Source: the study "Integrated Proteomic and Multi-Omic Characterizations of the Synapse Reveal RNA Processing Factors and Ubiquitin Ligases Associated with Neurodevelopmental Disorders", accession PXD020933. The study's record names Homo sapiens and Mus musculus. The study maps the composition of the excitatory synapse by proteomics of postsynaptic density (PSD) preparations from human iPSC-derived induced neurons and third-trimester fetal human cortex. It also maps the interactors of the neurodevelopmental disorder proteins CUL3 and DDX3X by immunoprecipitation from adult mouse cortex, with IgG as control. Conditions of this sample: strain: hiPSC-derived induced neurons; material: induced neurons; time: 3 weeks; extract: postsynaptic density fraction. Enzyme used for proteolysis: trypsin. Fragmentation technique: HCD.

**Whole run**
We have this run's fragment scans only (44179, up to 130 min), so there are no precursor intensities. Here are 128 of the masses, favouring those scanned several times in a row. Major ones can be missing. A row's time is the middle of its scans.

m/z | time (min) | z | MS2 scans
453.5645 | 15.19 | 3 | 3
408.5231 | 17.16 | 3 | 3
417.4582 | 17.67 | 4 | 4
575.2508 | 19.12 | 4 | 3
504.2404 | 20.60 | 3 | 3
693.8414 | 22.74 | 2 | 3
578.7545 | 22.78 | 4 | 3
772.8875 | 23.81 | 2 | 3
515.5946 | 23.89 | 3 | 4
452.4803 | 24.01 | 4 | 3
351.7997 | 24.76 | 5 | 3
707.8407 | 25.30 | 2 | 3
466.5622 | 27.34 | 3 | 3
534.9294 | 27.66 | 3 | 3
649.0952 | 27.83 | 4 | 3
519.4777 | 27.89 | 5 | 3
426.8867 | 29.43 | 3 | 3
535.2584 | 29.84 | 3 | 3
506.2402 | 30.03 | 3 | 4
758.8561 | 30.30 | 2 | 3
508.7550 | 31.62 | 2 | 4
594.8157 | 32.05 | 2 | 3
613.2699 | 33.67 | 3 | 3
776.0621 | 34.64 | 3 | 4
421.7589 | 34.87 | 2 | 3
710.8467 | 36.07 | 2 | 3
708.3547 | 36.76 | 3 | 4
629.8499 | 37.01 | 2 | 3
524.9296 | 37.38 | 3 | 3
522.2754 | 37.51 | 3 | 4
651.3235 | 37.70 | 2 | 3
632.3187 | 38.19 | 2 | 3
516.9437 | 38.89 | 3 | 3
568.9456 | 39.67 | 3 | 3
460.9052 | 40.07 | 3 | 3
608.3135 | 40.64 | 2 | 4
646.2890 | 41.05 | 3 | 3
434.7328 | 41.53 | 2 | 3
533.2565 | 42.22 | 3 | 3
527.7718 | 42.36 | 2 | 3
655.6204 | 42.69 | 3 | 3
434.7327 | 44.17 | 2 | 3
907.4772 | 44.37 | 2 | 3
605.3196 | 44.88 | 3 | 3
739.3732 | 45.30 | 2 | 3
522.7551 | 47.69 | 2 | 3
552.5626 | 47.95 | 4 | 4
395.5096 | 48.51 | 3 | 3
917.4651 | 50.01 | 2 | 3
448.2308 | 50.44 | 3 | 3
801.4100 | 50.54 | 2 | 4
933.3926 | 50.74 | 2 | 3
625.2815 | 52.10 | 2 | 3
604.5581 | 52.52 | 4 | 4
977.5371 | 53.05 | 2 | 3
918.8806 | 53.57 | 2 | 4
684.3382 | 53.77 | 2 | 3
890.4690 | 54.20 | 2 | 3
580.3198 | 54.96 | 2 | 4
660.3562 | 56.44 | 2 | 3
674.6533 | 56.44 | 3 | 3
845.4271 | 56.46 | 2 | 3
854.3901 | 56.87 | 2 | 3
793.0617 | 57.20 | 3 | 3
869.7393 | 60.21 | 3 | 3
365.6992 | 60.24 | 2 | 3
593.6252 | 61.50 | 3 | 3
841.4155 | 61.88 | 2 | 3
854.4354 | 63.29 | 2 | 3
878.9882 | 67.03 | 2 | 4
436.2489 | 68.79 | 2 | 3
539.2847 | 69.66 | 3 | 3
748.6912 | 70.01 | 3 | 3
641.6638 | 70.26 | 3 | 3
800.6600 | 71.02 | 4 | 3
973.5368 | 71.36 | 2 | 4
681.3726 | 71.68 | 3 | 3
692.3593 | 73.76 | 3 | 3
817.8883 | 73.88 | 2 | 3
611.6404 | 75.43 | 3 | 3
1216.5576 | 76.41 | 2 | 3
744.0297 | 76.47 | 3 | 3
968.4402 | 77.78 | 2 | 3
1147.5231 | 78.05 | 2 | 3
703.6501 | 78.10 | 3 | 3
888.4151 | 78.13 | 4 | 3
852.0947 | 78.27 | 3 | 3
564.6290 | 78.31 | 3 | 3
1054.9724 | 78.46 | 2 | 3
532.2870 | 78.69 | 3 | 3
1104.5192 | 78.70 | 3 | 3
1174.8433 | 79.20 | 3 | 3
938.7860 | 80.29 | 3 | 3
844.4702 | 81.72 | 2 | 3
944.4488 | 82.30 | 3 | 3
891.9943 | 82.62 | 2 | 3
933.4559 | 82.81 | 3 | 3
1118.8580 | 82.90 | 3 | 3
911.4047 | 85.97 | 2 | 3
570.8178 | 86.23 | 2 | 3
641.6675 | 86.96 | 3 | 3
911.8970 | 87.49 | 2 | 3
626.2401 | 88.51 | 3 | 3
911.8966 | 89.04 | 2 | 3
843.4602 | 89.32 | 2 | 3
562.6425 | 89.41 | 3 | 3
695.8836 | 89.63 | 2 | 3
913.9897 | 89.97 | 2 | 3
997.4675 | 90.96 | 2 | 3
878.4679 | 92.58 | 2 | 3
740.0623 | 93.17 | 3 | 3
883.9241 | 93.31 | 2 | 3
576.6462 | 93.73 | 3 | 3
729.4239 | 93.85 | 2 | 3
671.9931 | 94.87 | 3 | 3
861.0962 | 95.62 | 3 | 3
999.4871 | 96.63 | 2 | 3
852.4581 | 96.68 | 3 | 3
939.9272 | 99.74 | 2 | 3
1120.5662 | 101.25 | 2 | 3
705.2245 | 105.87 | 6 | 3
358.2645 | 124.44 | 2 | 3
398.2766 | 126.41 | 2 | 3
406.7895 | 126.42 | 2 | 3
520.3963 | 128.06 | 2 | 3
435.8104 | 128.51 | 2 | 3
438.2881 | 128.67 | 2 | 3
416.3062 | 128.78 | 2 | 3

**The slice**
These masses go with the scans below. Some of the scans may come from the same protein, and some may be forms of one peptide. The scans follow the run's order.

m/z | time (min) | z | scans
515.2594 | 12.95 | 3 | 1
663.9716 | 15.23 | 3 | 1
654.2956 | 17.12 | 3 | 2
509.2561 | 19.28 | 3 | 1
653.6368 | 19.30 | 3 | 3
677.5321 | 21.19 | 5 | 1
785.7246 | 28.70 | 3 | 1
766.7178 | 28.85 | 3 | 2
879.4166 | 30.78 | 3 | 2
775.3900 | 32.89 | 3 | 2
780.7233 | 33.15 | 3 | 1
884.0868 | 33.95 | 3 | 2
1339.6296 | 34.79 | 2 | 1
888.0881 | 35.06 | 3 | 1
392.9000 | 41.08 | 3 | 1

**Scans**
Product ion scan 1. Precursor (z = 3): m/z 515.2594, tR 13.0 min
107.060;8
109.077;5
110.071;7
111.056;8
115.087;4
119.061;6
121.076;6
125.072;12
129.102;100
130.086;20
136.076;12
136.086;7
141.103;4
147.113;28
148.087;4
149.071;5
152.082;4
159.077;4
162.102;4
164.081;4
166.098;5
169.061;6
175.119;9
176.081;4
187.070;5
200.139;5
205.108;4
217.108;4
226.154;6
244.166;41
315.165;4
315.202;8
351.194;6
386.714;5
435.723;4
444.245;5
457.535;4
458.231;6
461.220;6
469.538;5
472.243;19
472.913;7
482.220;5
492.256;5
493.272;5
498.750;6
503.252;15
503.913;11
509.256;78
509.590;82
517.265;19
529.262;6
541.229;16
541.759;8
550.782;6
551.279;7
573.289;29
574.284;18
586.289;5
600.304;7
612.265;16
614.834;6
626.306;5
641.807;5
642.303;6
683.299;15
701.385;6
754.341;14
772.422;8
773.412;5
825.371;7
Assignments:
- 147.113: y1 +K
- 244.166: y2 +P
- 315.202: y3 +A
- 444.245: y4 +E
- 573.289: y5 +E
- 701.385: y6 +K
- 351.194: y6 2+
- 772.422: y7 +A
- 386.714: y7 2+
- 493.272: y10 2+ +AAA
- 550.782: y11 2+ +D
- 614.834: y12 2+ +K
- 472.243: y14 3+ +GE
- 187.070: b2 +EG
- 129.102: y1-H2O
- 130.086: y1-NH3
- 226.154: y2-H2O
- 169.061: b2-H2O
- 541.229: b5-H2O
- 612.265: b6-H2O
- 683.299: b7-H2O
- 754.341: b8-H2O
- 825.371: b9-H2O
- 541.759: b11-H2O 2+
- 641.807: b13-H2O 2+
- 642.303: b13-NH3 2+
- 159.077: a2
- 509.256: p-H2O 3+
- 509.590: p-NH3 3+
- 200.139: internal-AK
- 315.165: internal-GEK
- 551.279: y11 2+ iso1
Assignment: EGEKDAAAAKEEAPK (secure, 99%)
Source protein: Brain acid soluble protein 1 (BASP1, P80723)

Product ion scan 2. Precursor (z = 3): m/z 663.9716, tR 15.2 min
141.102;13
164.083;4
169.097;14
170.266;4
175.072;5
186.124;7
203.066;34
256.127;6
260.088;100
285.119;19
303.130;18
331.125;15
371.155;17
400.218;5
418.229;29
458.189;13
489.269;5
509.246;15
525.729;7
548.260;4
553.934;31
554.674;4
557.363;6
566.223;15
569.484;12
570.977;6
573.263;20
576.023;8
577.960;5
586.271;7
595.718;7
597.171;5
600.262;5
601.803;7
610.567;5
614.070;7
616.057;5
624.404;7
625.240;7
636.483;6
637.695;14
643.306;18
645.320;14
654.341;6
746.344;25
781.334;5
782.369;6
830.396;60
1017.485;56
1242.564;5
Assignments:
- 418.229: y4
- 489.269: y5 +A
- 1017.485: y11
- 509.246: y11 2+
- 601.803: y12 2+ +K(cam)
- 645.320: y13 2+ +S
- 746.344: y15 2+ +SD
- 830.396: y17 2+ +PA
- 203.066: b2 +SD
- 260.088: b3 +G
- 331.125: b4 +A
- 400.218: y4-H2O
- 175.072: a2
- 303.130: a4
- 141.102: internal-AP-CO
- 169.097: internal-AP
- 256.127: internal-PAS
- 371.155: internal-PASD
- 458.189: internal-PASDS
- 643.306: internal-PASDSK(cam)
Assignment: SDGAPASDSK(cam)PGSSEAAPSSK (uncertain, 40%)
Source protein: Brain acid soluble protein 1 (BASP1, P80723), if the peptide is right

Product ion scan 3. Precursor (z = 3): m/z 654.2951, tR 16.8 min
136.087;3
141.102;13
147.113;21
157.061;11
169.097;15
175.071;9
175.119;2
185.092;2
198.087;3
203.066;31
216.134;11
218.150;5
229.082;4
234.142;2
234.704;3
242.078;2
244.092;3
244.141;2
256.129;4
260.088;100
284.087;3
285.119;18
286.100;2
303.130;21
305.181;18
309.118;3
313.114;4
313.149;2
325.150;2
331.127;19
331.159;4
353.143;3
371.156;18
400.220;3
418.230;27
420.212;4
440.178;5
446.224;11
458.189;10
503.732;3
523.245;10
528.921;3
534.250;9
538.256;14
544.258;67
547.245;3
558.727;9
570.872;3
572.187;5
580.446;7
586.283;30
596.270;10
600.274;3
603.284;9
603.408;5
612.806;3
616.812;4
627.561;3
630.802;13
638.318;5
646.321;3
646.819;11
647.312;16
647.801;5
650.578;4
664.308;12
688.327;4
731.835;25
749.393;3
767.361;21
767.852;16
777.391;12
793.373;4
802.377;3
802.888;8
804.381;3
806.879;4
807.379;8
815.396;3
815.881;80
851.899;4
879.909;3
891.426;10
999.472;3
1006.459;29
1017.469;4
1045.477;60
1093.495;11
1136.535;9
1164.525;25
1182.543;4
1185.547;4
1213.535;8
Assignments:
- 147.113: y1 +K
- 234.142: y2 +S
- 418.230: y4 +PS
- 804.381: y8
- 1045.477: y11 +PGS
- 523.245: y11 2+
- 630.802: y13 2+ +SK
- 688.327: y14 2+ +D
- 731.835: y15 2+ +S
- 767.361: y16 2+ +A
- 815.881: y17 2+ +P
- 879.909: y19 2+ +GA
- 203.066: b2 +SD
- 260.088: b3 +G
- 331.127: b4 +A
- 216.134: y2-H2O
- 400.220: y4-H2O
- 806.879: y17-H2O 2+
- 807.379: y17-NH3 2+
- 242.078: b3-H2O
- 313.114: b4-H2O
- 175.071: a2
- 303.130: a4
- 141.102: internal-AP-CO
- 169.097: internal-AP
- 185.092: internal-PS
- 244.092: internal-DGA
- 256.129: internal-PAS
- 313.149: internal-DSK-H2O
- 331.159: internal-DSK
- 371.156: internal-PASD
- 458.189: internal-PASDS
- 586.283: internal-PASDSK
Assignment: SDGAPASDSKPGSS(fo)EAAPSSK (favoured, 65%); SDGAPASDSKPGS(fo)SEAAPSSK (outside chance, 10%); SDGAPASDSKPGSSEAAPS(fo)SK (outside chance, 5%)
The peaks do not settle the modification site.
Source protein: Brain acid soluble protein 1 (BASP1, P80723)

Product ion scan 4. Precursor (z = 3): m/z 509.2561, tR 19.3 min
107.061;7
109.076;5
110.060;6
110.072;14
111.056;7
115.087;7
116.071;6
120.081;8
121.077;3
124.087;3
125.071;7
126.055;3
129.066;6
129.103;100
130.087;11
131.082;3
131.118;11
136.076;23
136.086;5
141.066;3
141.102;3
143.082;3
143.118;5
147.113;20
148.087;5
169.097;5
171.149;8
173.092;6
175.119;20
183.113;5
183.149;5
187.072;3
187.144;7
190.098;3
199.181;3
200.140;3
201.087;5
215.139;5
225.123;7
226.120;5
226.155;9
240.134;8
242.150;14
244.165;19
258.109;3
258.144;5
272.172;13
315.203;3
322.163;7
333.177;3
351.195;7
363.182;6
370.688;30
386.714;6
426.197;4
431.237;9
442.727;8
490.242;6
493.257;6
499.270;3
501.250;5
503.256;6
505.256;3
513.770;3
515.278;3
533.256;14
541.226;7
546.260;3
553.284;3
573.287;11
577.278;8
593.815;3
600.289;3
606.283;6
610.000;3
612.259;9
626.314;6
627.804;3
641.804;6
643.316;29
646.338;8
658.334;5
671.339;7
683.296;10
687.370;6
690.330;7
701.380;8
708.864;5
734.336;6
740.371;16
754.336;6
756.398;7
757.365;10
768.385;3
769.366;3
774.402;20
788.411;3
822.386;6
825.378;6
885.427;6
Against scan 1, the neutral mass is about 18.01 Da lighter. Recurring here: scan 1's b2, y1, y2, y3, y5, y6, y6 2+ and y7 2+.
Assignments:
- 147.113: y1 +K
- 244.165: y2 +P
- 315.203: y3 +A
- 573.287: y5 +EE
- 701.380: y6 +K
- 351.195: y6 2+
- 386.714: y7 2+ +A
- 187.072: b2 +EG
- 541.226: b5 +EKD(-h2o)
- 612.259: b6 +A
- 683.296: b7 +A
- 754.336: b8 +A
- 825.378: b9 +A
- 606.283: b12 2+ +KEE
- 641.804: b13 2+ +A
- 690.330: b14 2+ +P
- 129.103: y1-H2O
- 130.087: y1-NH3
- 226.155: y2-H2O
- 426.197: b4-H2O
- 533.256: b11-NH3 2+
- 503.256: p-H2O 3+
Assignment: EGEKD(-h2o)AAAAKEEAPK (uncertain, 60%); EGE(-h2o)KDAAAAKEEAPK (outside chance, 20%)
The peaks do not settle the modification site.
Source protein: Brain acid soluble protein 1 (BASP1, P80723), if the peptide is right

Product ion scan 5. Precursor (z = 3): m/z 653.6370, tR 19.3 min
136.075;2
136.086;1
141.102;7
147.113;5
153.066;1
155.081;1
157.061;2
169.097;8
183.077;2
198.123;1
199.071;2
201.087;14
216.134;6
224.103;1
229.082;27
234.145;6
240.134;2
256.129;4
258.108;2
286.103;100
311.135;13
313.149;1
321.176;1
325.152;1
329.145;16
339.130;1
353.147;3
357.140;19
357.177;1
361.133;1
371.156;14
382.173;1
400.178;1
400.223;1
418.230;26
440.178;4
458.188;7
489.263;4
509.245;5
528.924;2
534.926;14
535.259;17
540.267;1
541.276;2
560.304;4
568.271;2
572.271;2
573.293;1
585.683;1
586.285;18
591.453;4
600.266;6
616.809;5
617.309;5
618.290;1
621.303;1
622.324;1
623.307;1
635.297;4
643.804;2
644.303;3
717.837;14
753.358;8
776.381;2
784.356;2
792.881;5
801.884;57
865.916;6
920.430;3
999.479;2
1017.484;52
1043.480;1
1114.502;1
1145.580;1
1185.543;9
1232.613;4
Assignments:
- 147.113: y1 +K
- 234.145: y2 +S
- 321.176: y3 +S
- 418.230: y4 +P
- 489.263: y5 +A
- 560.304: y6 +A
- 776.381: y8 +SE
- 920.430: y10 +GS
- 1017.484: y11 +P
- 509.245: y11 2+
- 1145.580: y12 +K
- 573.293: y12 2+
- 1232.613: y13 +S
- 616.809: y13 2+
- 717.837: y15 2+ +SD
- 753.358: y16 2+ +A
- 801.884: y17 2+ +P
- 865.916: y19 2+ +GA
- 229.082: b2 +(+26)-SD
- 286.103: b3 +G
- 357.140: b4 +A
- 216.134: y2-H2O
- 400.223: y4-H2O
- 999.479: y11-H2O
- 792.881: y17-H2O 2+
- 339.130: b4-H2O
- 201.087: a2
- 258.108: a3
- 329.145: a4
- 141.102: internal-AP-CO
- 155.081: internal-PG
- 169.097: internal-AP
- 240.134: internal-APA
- 256.129: internal-PAS
- 361.133: internal-ASDS
- 371.156: internal-PASD
- 458.188: internal-PASDS
- 586.285: internal-PASDSK
- 617.309: y13 2+ iso1
Assignment: (+26)-SDGAPASDSKPGSSEAAPSSK (probable, 85%)
Source protein: Brain acid soluble protein 1 (BASP1, P80723)

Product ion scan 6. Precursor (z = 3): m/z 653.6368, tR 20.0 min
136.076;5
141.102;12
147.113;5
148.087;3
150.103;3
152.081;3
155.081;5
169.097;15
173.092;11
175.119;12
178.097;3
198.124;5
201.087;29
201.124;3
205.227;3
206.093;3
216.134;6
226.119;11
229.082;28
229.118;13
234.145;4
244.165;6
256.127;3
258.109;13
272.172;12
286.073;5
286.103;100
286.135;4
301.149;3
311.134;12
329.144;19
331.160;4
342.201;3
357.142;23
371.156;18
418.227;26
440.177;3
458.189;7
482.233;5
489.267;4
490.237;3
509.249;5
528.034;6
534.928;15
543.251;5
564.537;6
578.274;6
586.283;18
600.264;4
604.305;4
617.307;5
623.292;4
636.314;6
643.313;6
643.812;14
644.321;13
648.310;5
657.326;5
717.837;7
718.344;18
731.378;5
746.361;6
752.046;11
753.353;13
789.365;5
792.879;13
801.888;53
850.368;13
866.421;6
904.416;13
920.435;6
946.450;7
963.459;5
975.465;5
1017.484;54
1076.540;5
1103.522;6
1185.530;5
The same precursor as scan 5. The peaks in common include that scan's y4, y5, y10, y11, y11 2+, y15 2+, y16 2+ and y17 2+.
Assignments:
- 147.113: y1 +K
- 234.145: y2 +S
- 418.227: y4 +PS
- 489.267: y5 +A
- 920.435: y10
- 1017.484: y11 +P
- 509.249: y11 2+
- 717.837: y15 2+
- 753.353: y16 2+ +A
- 801.888: y17 2+ +P
- 229.082: b2 +(+26)-SD
- 286.103: b3 +G
- 357.142: b4 +A
- 216.134: y2-H2O
- 792.879: y17-H2O 2+
- 201.087: a2
- 258.109: a3
- 329.144: a4
- 141.102: internal-AP-CO
- 155.081: internal-PG
- 169.097: internal-AP
- 226.119: internal-GAP
- 331.160: internal-DSK
- 371.156: internal-PASD
- 458.189: internal-PASDS
- 586.283: internal-PASDSK
Assignment: (+26)-SDGAPASDSKPGSSEAAPSSK (probable, 85%)
Source protein: Brain acid soluble protein 1 (BASP1, P80723)

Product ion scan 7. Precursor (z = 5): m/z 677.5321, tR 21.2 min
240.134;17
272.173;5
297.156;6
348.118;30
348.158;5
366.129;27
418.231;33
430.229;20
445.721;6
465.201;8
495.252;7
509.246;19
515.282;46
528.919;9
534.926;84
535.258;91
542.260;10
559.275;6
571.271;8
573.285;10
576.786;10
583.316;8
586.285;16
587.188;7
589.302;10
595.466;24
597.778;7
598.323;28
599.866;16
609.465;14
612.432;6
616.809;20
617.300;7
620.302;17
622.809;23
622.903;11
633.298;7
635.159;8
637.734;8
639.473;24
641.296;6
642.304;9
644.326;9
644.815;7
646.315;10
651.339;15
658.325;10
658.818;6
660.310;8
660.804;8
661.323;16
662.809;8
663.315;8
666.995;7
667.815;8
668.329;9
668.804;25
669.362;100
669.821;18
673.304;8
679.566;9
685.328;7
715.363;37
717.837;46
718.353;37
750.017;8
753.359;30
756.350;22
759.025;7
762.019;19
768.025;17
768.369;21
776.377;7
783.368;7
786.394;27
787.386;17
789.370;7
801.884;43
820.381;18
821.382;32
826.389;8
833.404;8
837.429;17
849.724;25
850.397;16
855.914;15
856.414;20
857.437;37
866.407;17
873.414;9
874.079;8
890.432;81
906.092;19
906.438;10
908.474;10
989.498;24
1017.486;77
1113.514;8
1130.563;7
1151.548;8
Assignments:
- 418.231: y4
- 776.377: y8
- 1017.486: y11 +PGS
- 509.246: y11 2+
- 616.809: y13 2+ +SK
- 717.837: y15 2+ +SD
- 753.359: y16 2+ +A
- 801.884: y17 2+ +P
- 534.926: y17 3+
- 783.368: y24 3+
- 849.724: y26 3+ +AQ
- 873.414: y27 3+ +A
- 430.229: b4
- 598.323: b6 +PA
- 669.362: b7 +A
- 908.474: b10 +PAA
- 855.914: b17 2+
- 651.339: b7-H2O
- 240.134: internal-APA
- 297.156: internal-GAPA
- 586.285: internal-PASDSK
- 535.258: y17 3+ iso1
- 856.414: b17 2+ iso1
Assignment: KTEAPAAPAAQETK(cam)SDGAPASDSKPGSSEAAPSSK (outside chance, 30%)
Source protein: Brain acid soluble protein 1 (BASP1, P80723), if the peptide is right

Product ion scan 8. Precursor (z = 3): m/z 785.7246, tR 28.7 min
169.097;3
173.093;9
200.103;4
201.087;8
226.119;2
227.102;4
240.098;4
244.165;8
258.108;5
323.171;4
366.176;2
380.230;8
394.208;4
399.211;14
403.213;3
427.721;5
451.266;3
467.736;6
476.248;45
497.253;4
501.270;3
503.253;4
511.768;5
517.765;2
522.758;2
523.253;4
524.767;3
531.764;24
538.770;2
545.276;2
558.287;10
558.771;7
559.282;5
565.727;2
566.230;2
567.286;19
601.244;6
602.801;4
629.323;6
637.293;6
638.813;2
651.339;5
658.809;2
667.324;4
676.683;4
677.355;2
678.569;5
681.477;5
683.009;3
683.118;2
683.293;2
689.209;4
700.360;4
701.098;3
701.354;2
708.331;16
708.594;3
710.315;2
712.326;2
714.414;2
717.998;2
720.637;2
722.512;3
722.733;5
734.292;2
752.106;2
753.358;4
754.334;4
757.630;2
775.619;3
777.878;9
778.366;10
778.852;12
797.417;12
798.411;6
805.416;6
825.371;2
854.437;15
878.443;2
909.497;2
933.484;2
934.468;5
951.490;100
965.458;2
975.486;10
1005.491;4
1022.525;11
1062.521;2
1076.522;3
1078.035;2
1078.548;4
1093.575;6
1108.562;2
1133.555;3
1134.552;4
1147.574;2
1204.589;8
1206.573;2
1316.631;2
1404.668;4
Assignments:
- 244.165: y2 +PK
- 501.270: y5 +GEA
- 558.287: y6 +G
- 629.323: y7 +A
- 700.360: y8 +A
- 797.417: y9 +P
- 399.211: y9 2+
- 854.437: y10 +G
- 427.721: y10 2+
- 951.490: y11 +P
- 476.248: y11 2+
- 1022.525: y12 +A
- 511.768: y12 2+
- 1093.575: y13 +A
- 1078.035: y22 2+
- 201.087: b2 +AE
- 651.339: b6
- 1005.491: b9 +PEQ
- 503.253: b9 2+
- 1134.552: b10 +E
- 667.324: b12 2+ +QA
- 1404.668: b13 +A
- 933.484: y11-H2O
- 934.468: y11-NH3
- 467.736: y11-NH3 2+
- 1076.522: y13-NH3
- 538.770: y13-NH3 2+
- 1204.589: y14-NH3
- 602.801: y14-NH3 2+
- 1133.555: y23-H2O 2+
- 558.771: b10-H2O 2+
- 658.809: b12-NH3 2+
- 173.093: a2
- 169.097: internal-AP
- 200.103: internal-QA
- 226.119: internal-APG
- 227.102: internal-EP
- 240.098: internal-EQ-H2O
- 258.108: internal-EQ
- 323.171: internal-APGP
- 380.230: internal-PPK(cam)
- 394.208: internal-PGPAA
- 451.266: internal-PPK(cam)A
Assignment: AEPPK(cam)APEQEQAAPGPAAGGEAPK (uncertain, 45%); (cam)-AEPPKAPEQEQAAPGPAAGGEAPK (outside chance, 20%); AE(cam)PPKAPEQEQAAPGPAAGGEAPK (outside chance, 5%)
The peaks do not settle the modification site.
Source protein: Brain acid soluble protein 1 (BASP1, P80723), if the peptide is right

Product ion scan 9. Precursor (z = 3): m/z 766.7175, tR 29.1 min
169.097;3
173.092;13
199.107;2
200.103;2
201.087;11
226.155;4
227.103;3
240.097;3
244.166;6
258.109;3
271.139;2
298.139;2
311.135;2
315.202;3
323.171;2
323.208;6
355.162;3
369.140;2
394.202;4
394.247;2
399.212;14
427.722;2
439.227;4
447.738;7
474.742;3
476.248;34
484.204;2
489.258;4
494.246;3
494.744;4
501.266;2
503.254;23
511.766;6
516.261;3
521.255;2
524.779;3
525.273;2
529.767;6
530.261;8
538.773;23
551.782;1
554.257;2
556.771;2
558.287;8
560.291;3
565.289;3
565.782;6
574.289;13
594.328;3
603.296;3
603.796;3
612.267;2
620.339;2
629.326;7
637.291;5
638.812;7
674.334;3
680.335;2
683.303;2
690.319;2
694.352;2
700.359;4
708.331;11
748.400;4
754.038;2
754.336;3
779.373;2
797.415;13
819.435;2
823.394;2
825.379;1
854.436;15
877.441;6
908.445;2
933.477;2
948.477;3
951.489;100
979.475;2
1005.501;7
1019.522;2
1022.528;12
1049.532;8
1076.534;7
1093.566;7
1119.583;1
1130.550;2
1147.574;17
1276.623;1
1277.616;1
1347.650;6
Assignments:
- 244.166: y2 +PK
- 315.202: y3 +A
- 501.266: y5 +GE
- 558.287: y6 +G
- 629.326: y7 +A
- 700.359: y8 +A
- 797.415: y9 +P
- 399.212: y9 2+
- 854.436: y10 +G
- 427.722: y10 2+
- 951.489: y11 +P
- 476.248: y11 2+
- 1022.528: y12 +A
- 511.766: y12 2+
- 1093.566: y13 +A
- 1049.532: y22 2+
- 201.087: b2 +AE
- 298.139: b3 +P
- 594.328: b6 +PKA
- 948.477: b9 +PEQ
- 474.742: b9 2+
- 603.296: b11 2+ +EQ
- 1276.623: b12 +A
- 638.812: b12 2+
- 1347.650: b13 +A
- 674.334: b13 2+
- 226.155: y2-H2O
- 933.477: y11-H2O
- 1005.501: y12-NH3
- 503.254: y12-NH3 2+
- 538.773: y13-NH3 2+
- 530.261: b10-H2O 2+
- 173.092: a2
- 169.097: internal-AP
- 199.107: internal-EP-CO
- 200.103: internal-QA
- 227.103: internal-EP
- 240.097: internal-EQ-H2O
- 258.109: internal-EQ
- 271.139: internal-QAA
- 323.171: internal-APGP
- 323.208: internal-PPK
- 355.162: internal-PEQ
- 394.247: internal-PPKA
- 484.204: internal-PEQE
- 612.267: internal-PEQEQ
- 620.339: internal-PPKAPE
- 683.303: internal-PEQEQA
- 603.796: b11 2+ iso1
- 1277.616: b12 iso1
Assignment: AEPPKAPEQEQAAPGPAAGGEAPK (probable, 95%)
Source protein: Brain acid soluble protein 1 (BASP1, P80723)

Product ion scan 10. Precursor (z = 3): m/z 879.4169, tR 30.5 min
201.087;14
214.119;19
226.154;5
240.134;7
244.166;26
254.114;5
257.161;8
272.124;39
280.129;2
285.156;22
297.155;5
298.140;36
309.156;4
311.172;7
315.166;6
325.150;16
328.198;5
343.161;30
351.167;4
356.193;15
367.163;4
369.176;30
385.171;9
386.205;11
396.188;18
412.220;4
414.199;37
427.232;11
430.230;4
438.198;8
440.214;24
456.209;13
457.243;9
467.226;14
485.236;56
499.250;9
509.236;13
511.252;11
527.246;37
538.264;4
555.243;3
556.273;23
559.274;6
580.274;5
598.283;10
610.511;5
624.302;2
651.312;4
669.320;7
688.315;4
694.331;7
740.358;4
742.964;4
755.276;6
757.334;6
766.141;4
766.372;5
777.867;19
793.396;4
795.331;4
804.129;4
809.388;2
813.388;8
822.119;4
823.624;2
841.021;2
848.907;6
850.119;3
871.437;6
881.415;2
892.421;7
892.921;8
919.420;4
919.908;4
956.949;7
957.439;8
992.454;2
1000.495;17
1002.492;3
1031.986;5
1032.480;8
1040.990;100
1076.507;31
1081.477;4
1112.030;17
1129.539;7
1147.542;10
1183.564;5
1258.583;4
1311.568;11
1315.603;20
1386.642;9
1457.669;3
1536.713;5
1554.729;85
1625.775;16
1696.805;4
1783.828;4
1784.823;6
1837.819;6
Assignments:
- 244.166: y2 +PK
- 430.230: y4 +GE
- 559.274: y5 +E
- 688.315: y6 +E
- 1000.495: y9 +PSK
- 1129.539: y10 +E
- 1258.583: y11 +E
- 1315.603: y12 +G
- 1386.642: y13 +A
- 1457.669: y14 +A
- 1554.729: y15 +P
- 777.867: y15 2+
- 1625.775: y16 +A
- 813.388: y16 2+
- 1696.805: y17 +A
- 848.907: y17 2+
- 1783.828: y18 +S
- 892.421: y18 2+
- 956.949: y19 2+ +E
- 992.454: y20 2+ +A
- 1040.990: y21 2+ +P
- 1076.507: y22 2+ +A
- 1112.030: y23 2+ +A
- 1147.542: y24 2+ +A
- 272.124: b3 +AAE
- 343.161: b4 +A
- 414.199: b5 +A
- 485.236: b6 +A
- 556.273: b7 +A
- 226.154: y2-H2O
- 412.220: y4-H2O
- 1536.713: y15-H2O
- 1031.986: y21-H2O 2+
- 1032.480: y21-NH3 2+
- 254.114: b3-H2O
- 325.150: b4-H2O
- 396.188: b5-H2O
- 467.226: b6-H2O
- 538.264: b7-H2O
- 315.166: a4
- 386.205: a5
- 457.243: a6
- 201.087: internal-AE
- 214.119: internal-AAA
- 240.134: internal-AAP
- 280.129: internal-PAE-H2O
- 285.156: internal-AAAA
- 297.155: internal-PAAG
- 298.140: internal-PAE
- 311.172: internal-AAAP
- 369.176: internal-APAE
- 385.171: internal-PAES
- 456.209: internal-PAESA
- 527.246: internal-PAESAA
- 555.243: internal-PAAGEE
- 892.921: y18 2+ iso1
- 1784.823: y18 iso1
Assignment: AAEAAAAPAESAAPAAGEEPSKEEGEPK (secure, 99%)
Source protein: Brain acid soluble protein 1 (BASP1, P80723)

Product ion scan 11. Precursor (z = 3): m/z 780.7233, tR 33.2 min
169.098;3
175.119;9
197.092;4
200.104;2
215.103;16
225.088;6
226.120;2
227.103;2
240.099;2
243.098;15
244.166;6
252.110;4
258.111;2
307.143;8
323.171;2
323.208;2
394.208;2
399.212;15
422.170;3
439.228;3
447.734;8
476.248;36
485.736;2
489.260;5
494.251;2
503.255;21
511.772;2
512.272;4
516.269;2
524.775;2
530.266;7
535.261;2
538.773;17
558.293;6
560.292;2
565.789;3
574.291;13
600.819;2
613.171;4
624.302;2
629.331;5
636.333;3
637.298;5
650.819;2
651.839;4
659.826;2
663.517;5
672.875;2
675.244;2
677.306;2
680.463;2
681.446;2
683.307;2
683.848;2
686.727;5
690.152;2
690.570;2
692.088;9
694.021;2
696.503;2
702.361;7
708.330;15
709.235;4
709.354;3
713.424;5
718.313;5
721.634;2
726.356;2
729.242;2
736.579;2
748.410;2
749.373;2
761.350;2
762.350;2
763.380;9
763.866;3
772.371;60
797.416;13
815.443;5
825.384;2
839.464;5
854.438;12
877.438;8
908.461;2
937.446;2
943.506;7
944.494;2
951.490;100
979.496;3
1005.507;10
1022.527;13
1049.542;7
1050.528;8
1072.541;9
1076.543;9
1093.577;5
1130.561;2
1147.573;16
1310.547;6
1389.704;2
Assignments:
- 244.166: y2 +PK
- 558.293: y6
- 629.331: y7 +A
- 797.416: y9 +PA
- 399.212: y9 2+
- 854.438: y10 +G
- 951.490: y11 +P
- 476.248: y11 2+
- 1022.527: y12 +A
- 511.772: y12 2+
- 1093.577: y13 +A
- 1049.542: y22 2+
- 243.098: b2 +(ac)-AE
- 636.333: b6
- 624.302: b11 2+
- 659.826: b12 2+ +A
- 772.371: b15 2+ +APG
- 1005.507: y12-NH3
- 503.255: y12-NH3 2+
- 1076.543: y13-NH3
- 538.773: y13-NH3 2+
- 225.088: b2-H2O
- 650.819: b12-H2O 2+
- 763.380: b15-H2O 2+
- 763.866: b15-NH3 2+
- 215.103: a2
- 169.098: internal-AP
- 200.104: internal-QA
- 226.120: internal-APG
- 227.103: internal-EP
- 323.171: internal-APGP
- 323.208: internal-PPK
- 394.208: internal-PGPAA
Assignment: (ac)-AEPPKAPEQEQAAPGPAAGGEAPK (outside chance, 35%)
Source protein: Brain acid soluble protein 1 (BASP1, P80723), if the peptide is right

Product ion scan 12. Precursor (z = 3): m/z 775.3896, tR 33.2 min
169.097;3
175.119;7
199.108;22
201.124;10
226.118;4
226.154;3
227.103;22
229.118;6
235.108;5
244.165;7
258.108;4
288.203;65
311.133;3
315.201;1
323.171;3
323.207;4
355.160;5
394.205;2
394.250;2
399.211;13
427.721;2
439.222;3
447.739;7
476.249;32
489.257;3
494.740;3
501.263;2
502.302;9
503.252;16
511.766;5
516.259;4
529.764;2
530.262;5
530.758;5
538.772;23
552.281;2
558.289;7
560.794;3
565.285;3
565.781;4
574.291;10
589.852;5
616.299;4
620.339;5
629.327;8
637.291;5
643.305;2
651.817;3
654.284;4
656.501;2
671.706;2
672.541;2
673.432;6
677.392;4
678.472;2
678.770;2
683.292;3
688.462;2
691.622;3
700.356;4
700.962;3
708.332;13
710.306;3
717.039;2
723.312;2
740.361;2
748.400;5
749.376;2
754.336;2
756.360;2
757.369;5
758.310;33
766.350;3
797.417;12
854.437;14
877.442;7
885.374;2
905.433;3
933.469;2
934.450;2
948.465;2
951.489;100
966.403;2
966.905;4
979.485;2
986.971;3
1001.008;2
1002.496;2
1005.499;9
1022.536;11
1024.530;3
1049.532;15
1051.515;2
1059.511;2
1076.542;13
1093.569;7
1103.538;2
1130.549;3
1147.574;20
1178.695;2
Against scan 9, this peptide measures about 26.02 Da heavier. Recurring here: scan 9's y10, y10 2+, y11, y11 2+, y12, y12 2+, y13 and y22 2+. Shifted by that mass, divided by the ion's charge: that scan's b2 to 227.103, b6 to 620.339, b11 2+ to 616.299, b12 2+ to 651.817.
Assignments:
- 244.165: y2 +PK
- 315.201: y3 +A
- 501.263: y5 +GE
- 558.289: y6 +G
- 629.327: y7 +A
- 700.356: y8 +A
- 797.417: y9 +P
- 399.211: y9 2+
- 854.437: y10 +G
- 427.721: y10 2+
- 951.489: y11 +P
- 476.249: y11 2+
- 1022.536: y12 +A
- 511.766: y12 2+
- 1093.569: y13 +A
- 1001.008: y21 2+
- 1049.532: y22 2+ +P
- 227.103: b2 +(+26)-AE
- 620.339: b6
- 1103.538: b10
- 616.299: b11 2+ +Q
- 651.817: b12 2+ +A
- 226.154: y2-H2O
- 933.469: y11-H2O
- 503.252: y12-NH3 2+
- 1076.542: y13-NH3
- 538.772: y13-NH3 2+
- 643.305: b12-NH3 2+
- 199.108: a2
- 169.097: internal-AP
- 226.118: internal-APG
- 258.108: internal-EQ
- 323.171: internal-APGP
- 323.207: internal-PPK
- 355.160: internal-PEQ
Assignment: (+26)-AEPPKAPEQEQAAPGPAAGGEAPK (probable, 85%)
Source protein: Brain acid soluble protein 1 (BASP1, P80723)

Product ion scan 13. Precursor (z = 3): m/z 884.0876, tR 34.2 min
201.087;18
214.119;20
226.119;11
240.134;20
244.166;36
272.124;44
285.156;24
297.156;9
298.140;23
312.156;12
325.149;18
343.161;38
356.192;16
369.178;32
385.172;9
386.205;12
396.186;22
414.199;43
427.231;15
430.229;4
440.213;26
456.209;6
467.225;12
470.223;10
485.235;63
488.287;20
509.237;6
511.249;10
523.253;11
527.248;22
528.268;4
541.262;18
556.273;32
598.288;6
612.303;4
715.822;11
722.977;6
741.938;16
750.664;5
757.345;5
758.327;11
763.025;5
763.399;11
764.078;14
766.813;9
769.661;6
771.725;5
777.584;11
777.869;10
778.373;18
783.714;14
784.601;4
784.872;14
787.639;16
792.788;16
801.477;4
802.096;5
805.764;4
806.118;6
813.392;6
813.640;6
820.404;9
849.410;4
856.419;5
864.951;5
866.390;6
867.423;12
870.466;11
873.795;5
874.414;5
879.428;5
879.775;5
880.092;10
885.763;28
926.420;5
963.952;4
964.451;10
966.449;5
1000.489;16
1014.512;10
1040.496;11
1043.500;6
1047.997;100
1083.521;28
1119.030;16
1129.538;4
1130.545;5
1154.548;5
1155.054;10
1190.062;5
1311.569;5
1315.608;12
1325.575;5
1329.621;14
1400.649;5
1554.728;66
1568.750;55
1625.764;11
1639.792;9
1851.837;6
Relative to scan 10, the neutral mass is about 14.01 Da heavier. Shared peaks include scan 10's y4, y9, y10, y12, y15, y15 2+, y16 and y16 2+. Shifted by that mass, divided by the ion's charge: that scan's y19 2+ to 963.952, y21 2+ to 1047.997, y22 2+ to 1083.521, y23 2+ to 1119.030, y24 2+ to 1154.548.
Assignments:
- 244.166: y2 +PK
- 430.229: y4 +GE
- 1000.489: y9
- 1129.538: y10 +E
- 1315.608: y12 +GE
- 1554.728: y15 +PAA
- 777.869: y15 2+
- 1625.764: y16 +A
- 813.392: y16 2+
- 963.952: y19 2+ +E(me)SA
- 1047.997: y21 2+ +PA
- 1083.521: y22 2+ +A
- 1119.030: y23 2+ +A
- 1154.548: y24 2+ +A
- 1190.062: y25 2+ +A
- 272.124: b3 +AAE
- 343.161: b4 +A
- 414.199: b5 +A
- 485.235: b6 +A
- 556.273: b7 +A
- 867.423: b10 +PAE(me)
- 541.262: y5-H2O
- 325.149: b4-H2O
- 396.186: b5-H2O
- 467.225: b6-H2O
- 849.410: b10-H2O
- 386.205: a5
- 201.087: internal-AE
- 214.119: internal-AAA
- 240.134: internal-AAP
- 285.156: internal-AAAA
- 297.156: internal-PAAG
- 312.156: internal-PAE(me)
- 470.223: internal-PAE(me)SA
- 964.451: y19 2+ iso1
- 1130.545: y10 iso1
- 1155.054: y24 2+ iso1
Assignment: AAEAAAAPAE(me)SAAPAAGEEPSKEEGEPK (favoured, 80%); AAEAAAAPAESAAPAAGE(me)EPSKEEGEPK (outside chance, 10%)
The peaks do not settle the modification site.
Source protein: Brain acid soluble protein 1 (BASP1, P80723)

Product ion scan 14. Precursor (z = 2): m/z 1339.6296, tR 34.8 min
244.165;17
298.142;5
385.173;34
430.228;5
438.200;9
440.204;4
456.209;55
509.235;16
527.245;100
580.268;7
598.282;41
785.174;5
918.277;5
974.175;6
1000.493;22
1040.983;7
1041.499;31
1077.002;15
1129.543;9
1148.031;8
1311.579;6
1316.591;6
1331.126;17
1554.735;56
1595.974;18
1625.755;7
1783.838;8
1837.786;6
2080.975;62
Assignments:
- 244.165: y2 +PK
- 430.228: y4 +GE
- 1000.493: y9
- 1129.543: y10 +E
- 1554.735: y15
- 1625.755: y16 +A
- 1783.838: y18 +SA
- 2080.975: y21 +PAE
- 1040.983: y21 2+
- 385.173: b4
- 456.209: b5 +A
- 527.245: b6 +A
- 598.282: b7 +A
- 438.200: b5-H2O
- 509.235: b6-H2O
- 580.268: b7-H2O
- 1331.126: p-NH3 2+
- 298.142: internal-PAE
Assignment: (ac)-AAEAAAAPAESAAPAAGEEPSKEEGEPK (outside chance, 35%)
Source protein: Brain acid soluble protein 1 (BASP1, P80723), if the peptide is right

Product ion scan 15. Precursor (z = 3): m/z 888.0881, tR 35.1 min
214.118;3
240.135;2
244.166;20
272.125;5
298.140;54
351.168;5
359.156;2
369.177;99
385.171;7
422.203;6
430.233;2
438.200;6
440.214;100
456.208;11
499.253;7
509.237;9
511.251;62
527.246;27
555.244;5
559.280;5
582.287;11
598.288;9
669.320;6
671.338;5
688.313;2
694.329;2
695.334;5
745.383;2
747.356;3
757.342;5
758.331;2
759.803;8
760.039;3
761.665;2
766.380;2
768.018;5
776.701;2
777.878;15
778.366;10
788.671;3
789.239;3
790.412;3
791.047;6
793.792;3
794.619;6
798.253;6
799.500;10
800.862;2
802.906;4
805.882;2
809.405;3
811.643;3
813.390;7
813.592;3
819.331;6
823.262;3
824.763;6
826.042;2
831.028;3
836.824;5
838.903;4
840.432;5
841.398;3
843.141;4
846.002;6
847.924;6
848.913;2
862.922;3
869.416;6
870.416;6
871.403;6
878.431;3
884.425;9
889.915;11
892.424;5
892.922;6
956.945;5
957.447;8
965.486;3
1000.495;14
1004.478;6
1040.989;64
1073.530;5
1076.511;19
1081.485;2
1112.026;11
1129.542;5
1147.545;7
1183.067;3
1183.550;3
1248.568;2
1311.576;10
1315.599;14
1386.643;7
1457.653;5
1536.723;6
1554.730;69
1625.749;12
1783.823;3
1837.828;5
Against scan 10, the neutral mass is about 26.01 Da heavier. Recurring here: scan 10's y17 2+, y18, y18 2+, y19 2+, y21 2+, y22 2+, y23 2+ and y24 2+. Moved by the same mass: scan 10's b3 to 298.140, b4 to 369.177, b5 to 440.214, b6 to 511.251, b7 to 582.287.
Assignments:
- 244.166: y2 +PK
- 430.233: y4 +GE
- 559.280: y5 +E
- 688.313: y6 +E
- 1000.495: y9 +PSK
- 1129.542: y10 +E
- 1315.599: y12 +GE
- 1386.643: y13 +A
- 1554.730: y15 +PA
- 777.878: y15 2+
- 1625.749: y16 +A
- 813.390: y16 2+
- 848.913: y17 2+ +A
- 1783.823: y18 +S
- 892.424: y18 2+
- 956.945: y19 2+ +E
- 1040.989: y21 2+ +PA
- 1076.511: y22 2+ +A
- 1112.026: y23 2+ +A
- 1147.545: y24 2+ +A
- 1183.067: y25 2+ +A
- 298.140: b3 +(+26)-AAE
- 369.177: b4 +A
- 440.214: b5 +A
- 511.251: b6 +A
- 582.287: b7 +A
- 1536.723: y15-H2O
- 351.168: b4-H2O
- 422.203: b5-H2O
- 214.118: internal-AAA
- 240.135: internal-AAP
- 272.125: internal-AEA
- 359.156: internal-AESA
- 385.171: internal-PAES
- 456.208: internal-PAESA
- 527.246: internal-PAESAA
- 555.244: internal-PAAGEE
- 892.922: y18 2+ iso1
- 957.447: y19 2+ iso1
Assignment: (+26)-AAEAAAAPAESAAPAAGEEPSKEEGEPK (probable, 90%)
Source protein: Brain acid soluble protein 1 (BASP1, P80723)

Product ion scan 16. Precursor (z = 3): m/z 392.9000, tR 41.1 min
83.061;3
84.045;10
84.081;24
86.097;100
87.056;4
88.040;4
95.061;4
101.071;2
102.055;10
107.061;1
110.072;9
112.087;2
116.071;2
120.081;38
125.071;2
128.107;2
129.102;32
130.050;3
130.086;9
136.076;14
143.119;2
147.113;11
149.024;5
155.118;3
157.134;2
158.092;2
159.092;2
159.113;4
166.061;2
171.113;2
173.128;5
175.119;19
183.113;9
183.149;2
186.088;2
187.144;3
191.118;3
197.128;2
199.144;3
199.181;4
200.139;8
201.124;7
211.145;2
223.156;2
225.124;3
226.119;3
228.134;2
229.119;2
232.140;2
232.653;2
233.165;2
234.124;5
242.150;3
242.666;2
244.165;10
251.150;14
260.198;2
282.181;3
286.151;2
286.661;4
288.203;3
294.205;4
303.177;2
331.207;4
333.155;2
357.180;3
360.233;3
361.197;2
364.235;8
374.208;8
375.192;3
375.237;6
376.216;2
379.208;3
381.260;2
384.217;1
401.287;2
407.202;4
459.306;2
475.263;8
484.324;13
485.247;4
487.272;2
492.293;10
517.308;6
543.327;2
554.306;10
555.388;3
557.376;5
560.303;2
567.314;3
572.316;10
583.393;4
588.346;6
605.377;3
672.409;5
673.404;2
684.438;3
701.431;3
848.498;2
Assignments:
- 175.119: y1 +R
- 303.177: y2 +Q
- 475.263: y4 +TA
- 572.316: y5 +P
- 286.661: y5 2+
- 251.150: b2 +LH
- 364.235: b3 +L
- 492.293: b4 +Q
- 605.377: b5 +L
- 158.092: y1-NH3
- 286.151: y2-NH3
- 554.306: y5-H2O
- 588.346: b5-NH3
- 223.156: a2
- 379.208: internal-HLQ
- 84.045: imm(Q-NH3)
- 86.097: imm(L/I)
- 101.071: imm(Q)
- 110.072: imm(H)
- 112.087: imm(R-NH3)
Assignment: LHLQLPTAQR (secure, 99%)
Source protein: TNF receptor-associated factor 6 (TRAF6, Q9Y4K3)

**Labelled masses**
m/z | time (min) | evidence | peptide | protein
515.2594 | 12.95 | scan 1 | EGEKDAAAAKEEAPK | BASP1
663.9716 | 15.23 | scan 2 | SDGAPASDSK(cam)PGSSEAAPSSK (only a guess) | BASP1, if the peptide is right
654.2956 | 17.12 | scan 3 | SDGAPASDSKPGSS(fo)EAAPSSK (site uncertain) | BASP1
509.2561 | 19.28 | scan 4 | EGEKD(-h2o)AAAAKEEAPK (uncertain) | BASP1, if the peptide is right
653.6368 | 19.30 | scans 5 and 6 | (+26)-SDGAPASDSKPGSSEAAPSSK | BASP1
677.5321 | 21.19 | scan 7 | KTEAPAAPAAQETK(cam)SDGAPASDSKPGSSEAAPSSK (only a guess) | BASP1, if the peptide is right
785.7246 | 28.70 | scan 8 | AEPPK(cam)APEQEQAAPGPAAGGEAPK (only a guess) | BASP1, if the peptide is right
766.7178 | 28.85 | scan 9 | AEPPKAPEQEQAAPGPAAGGEAPK | BASP1
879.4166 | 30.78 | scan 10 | AAEAAAAPAESAAPAAGEEPSKEEGEPK | BASP1
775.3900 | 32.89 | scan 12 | (+26)-AEPPKAPEQEQAAPGPAAGGEAPK | BASP1
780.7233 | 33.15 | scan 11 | (ac)-AEPPKAPEQEQAAPGPAAGGEAPK (only a guess) | BASP1, if the peptide is right
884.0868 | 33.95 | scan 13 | AAEAAAAPAE(me)SAAPAAGEEPSKEEGEPK (site uncertain) | BASP1
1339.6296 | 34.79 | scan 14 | (ac)-AAEAAAAPAESAAPAAGEEPSKEEGEPK (only a guess) | BASP1, if the peptide is right
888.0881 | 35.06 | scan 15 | (+26)-AAEAAAAPAESAAPAAGEEPSKEEGEPK | BASP1
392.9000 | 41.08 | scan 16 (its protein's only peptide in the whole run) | LHLQLPTAQR | TRAF6 (rests on one peptide)

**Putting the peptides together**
- Scans 1, 3, 5, 6, 9, 10, 12, 13 and 15: 4 peptides of Brain acid soluble protein 1 (BASP1, P80723). These scans cover residues 70-84, 98-149 and 164-184 of its 227 residues. Scans 2, 4, 7, 8, 11 and 14 may belong here too.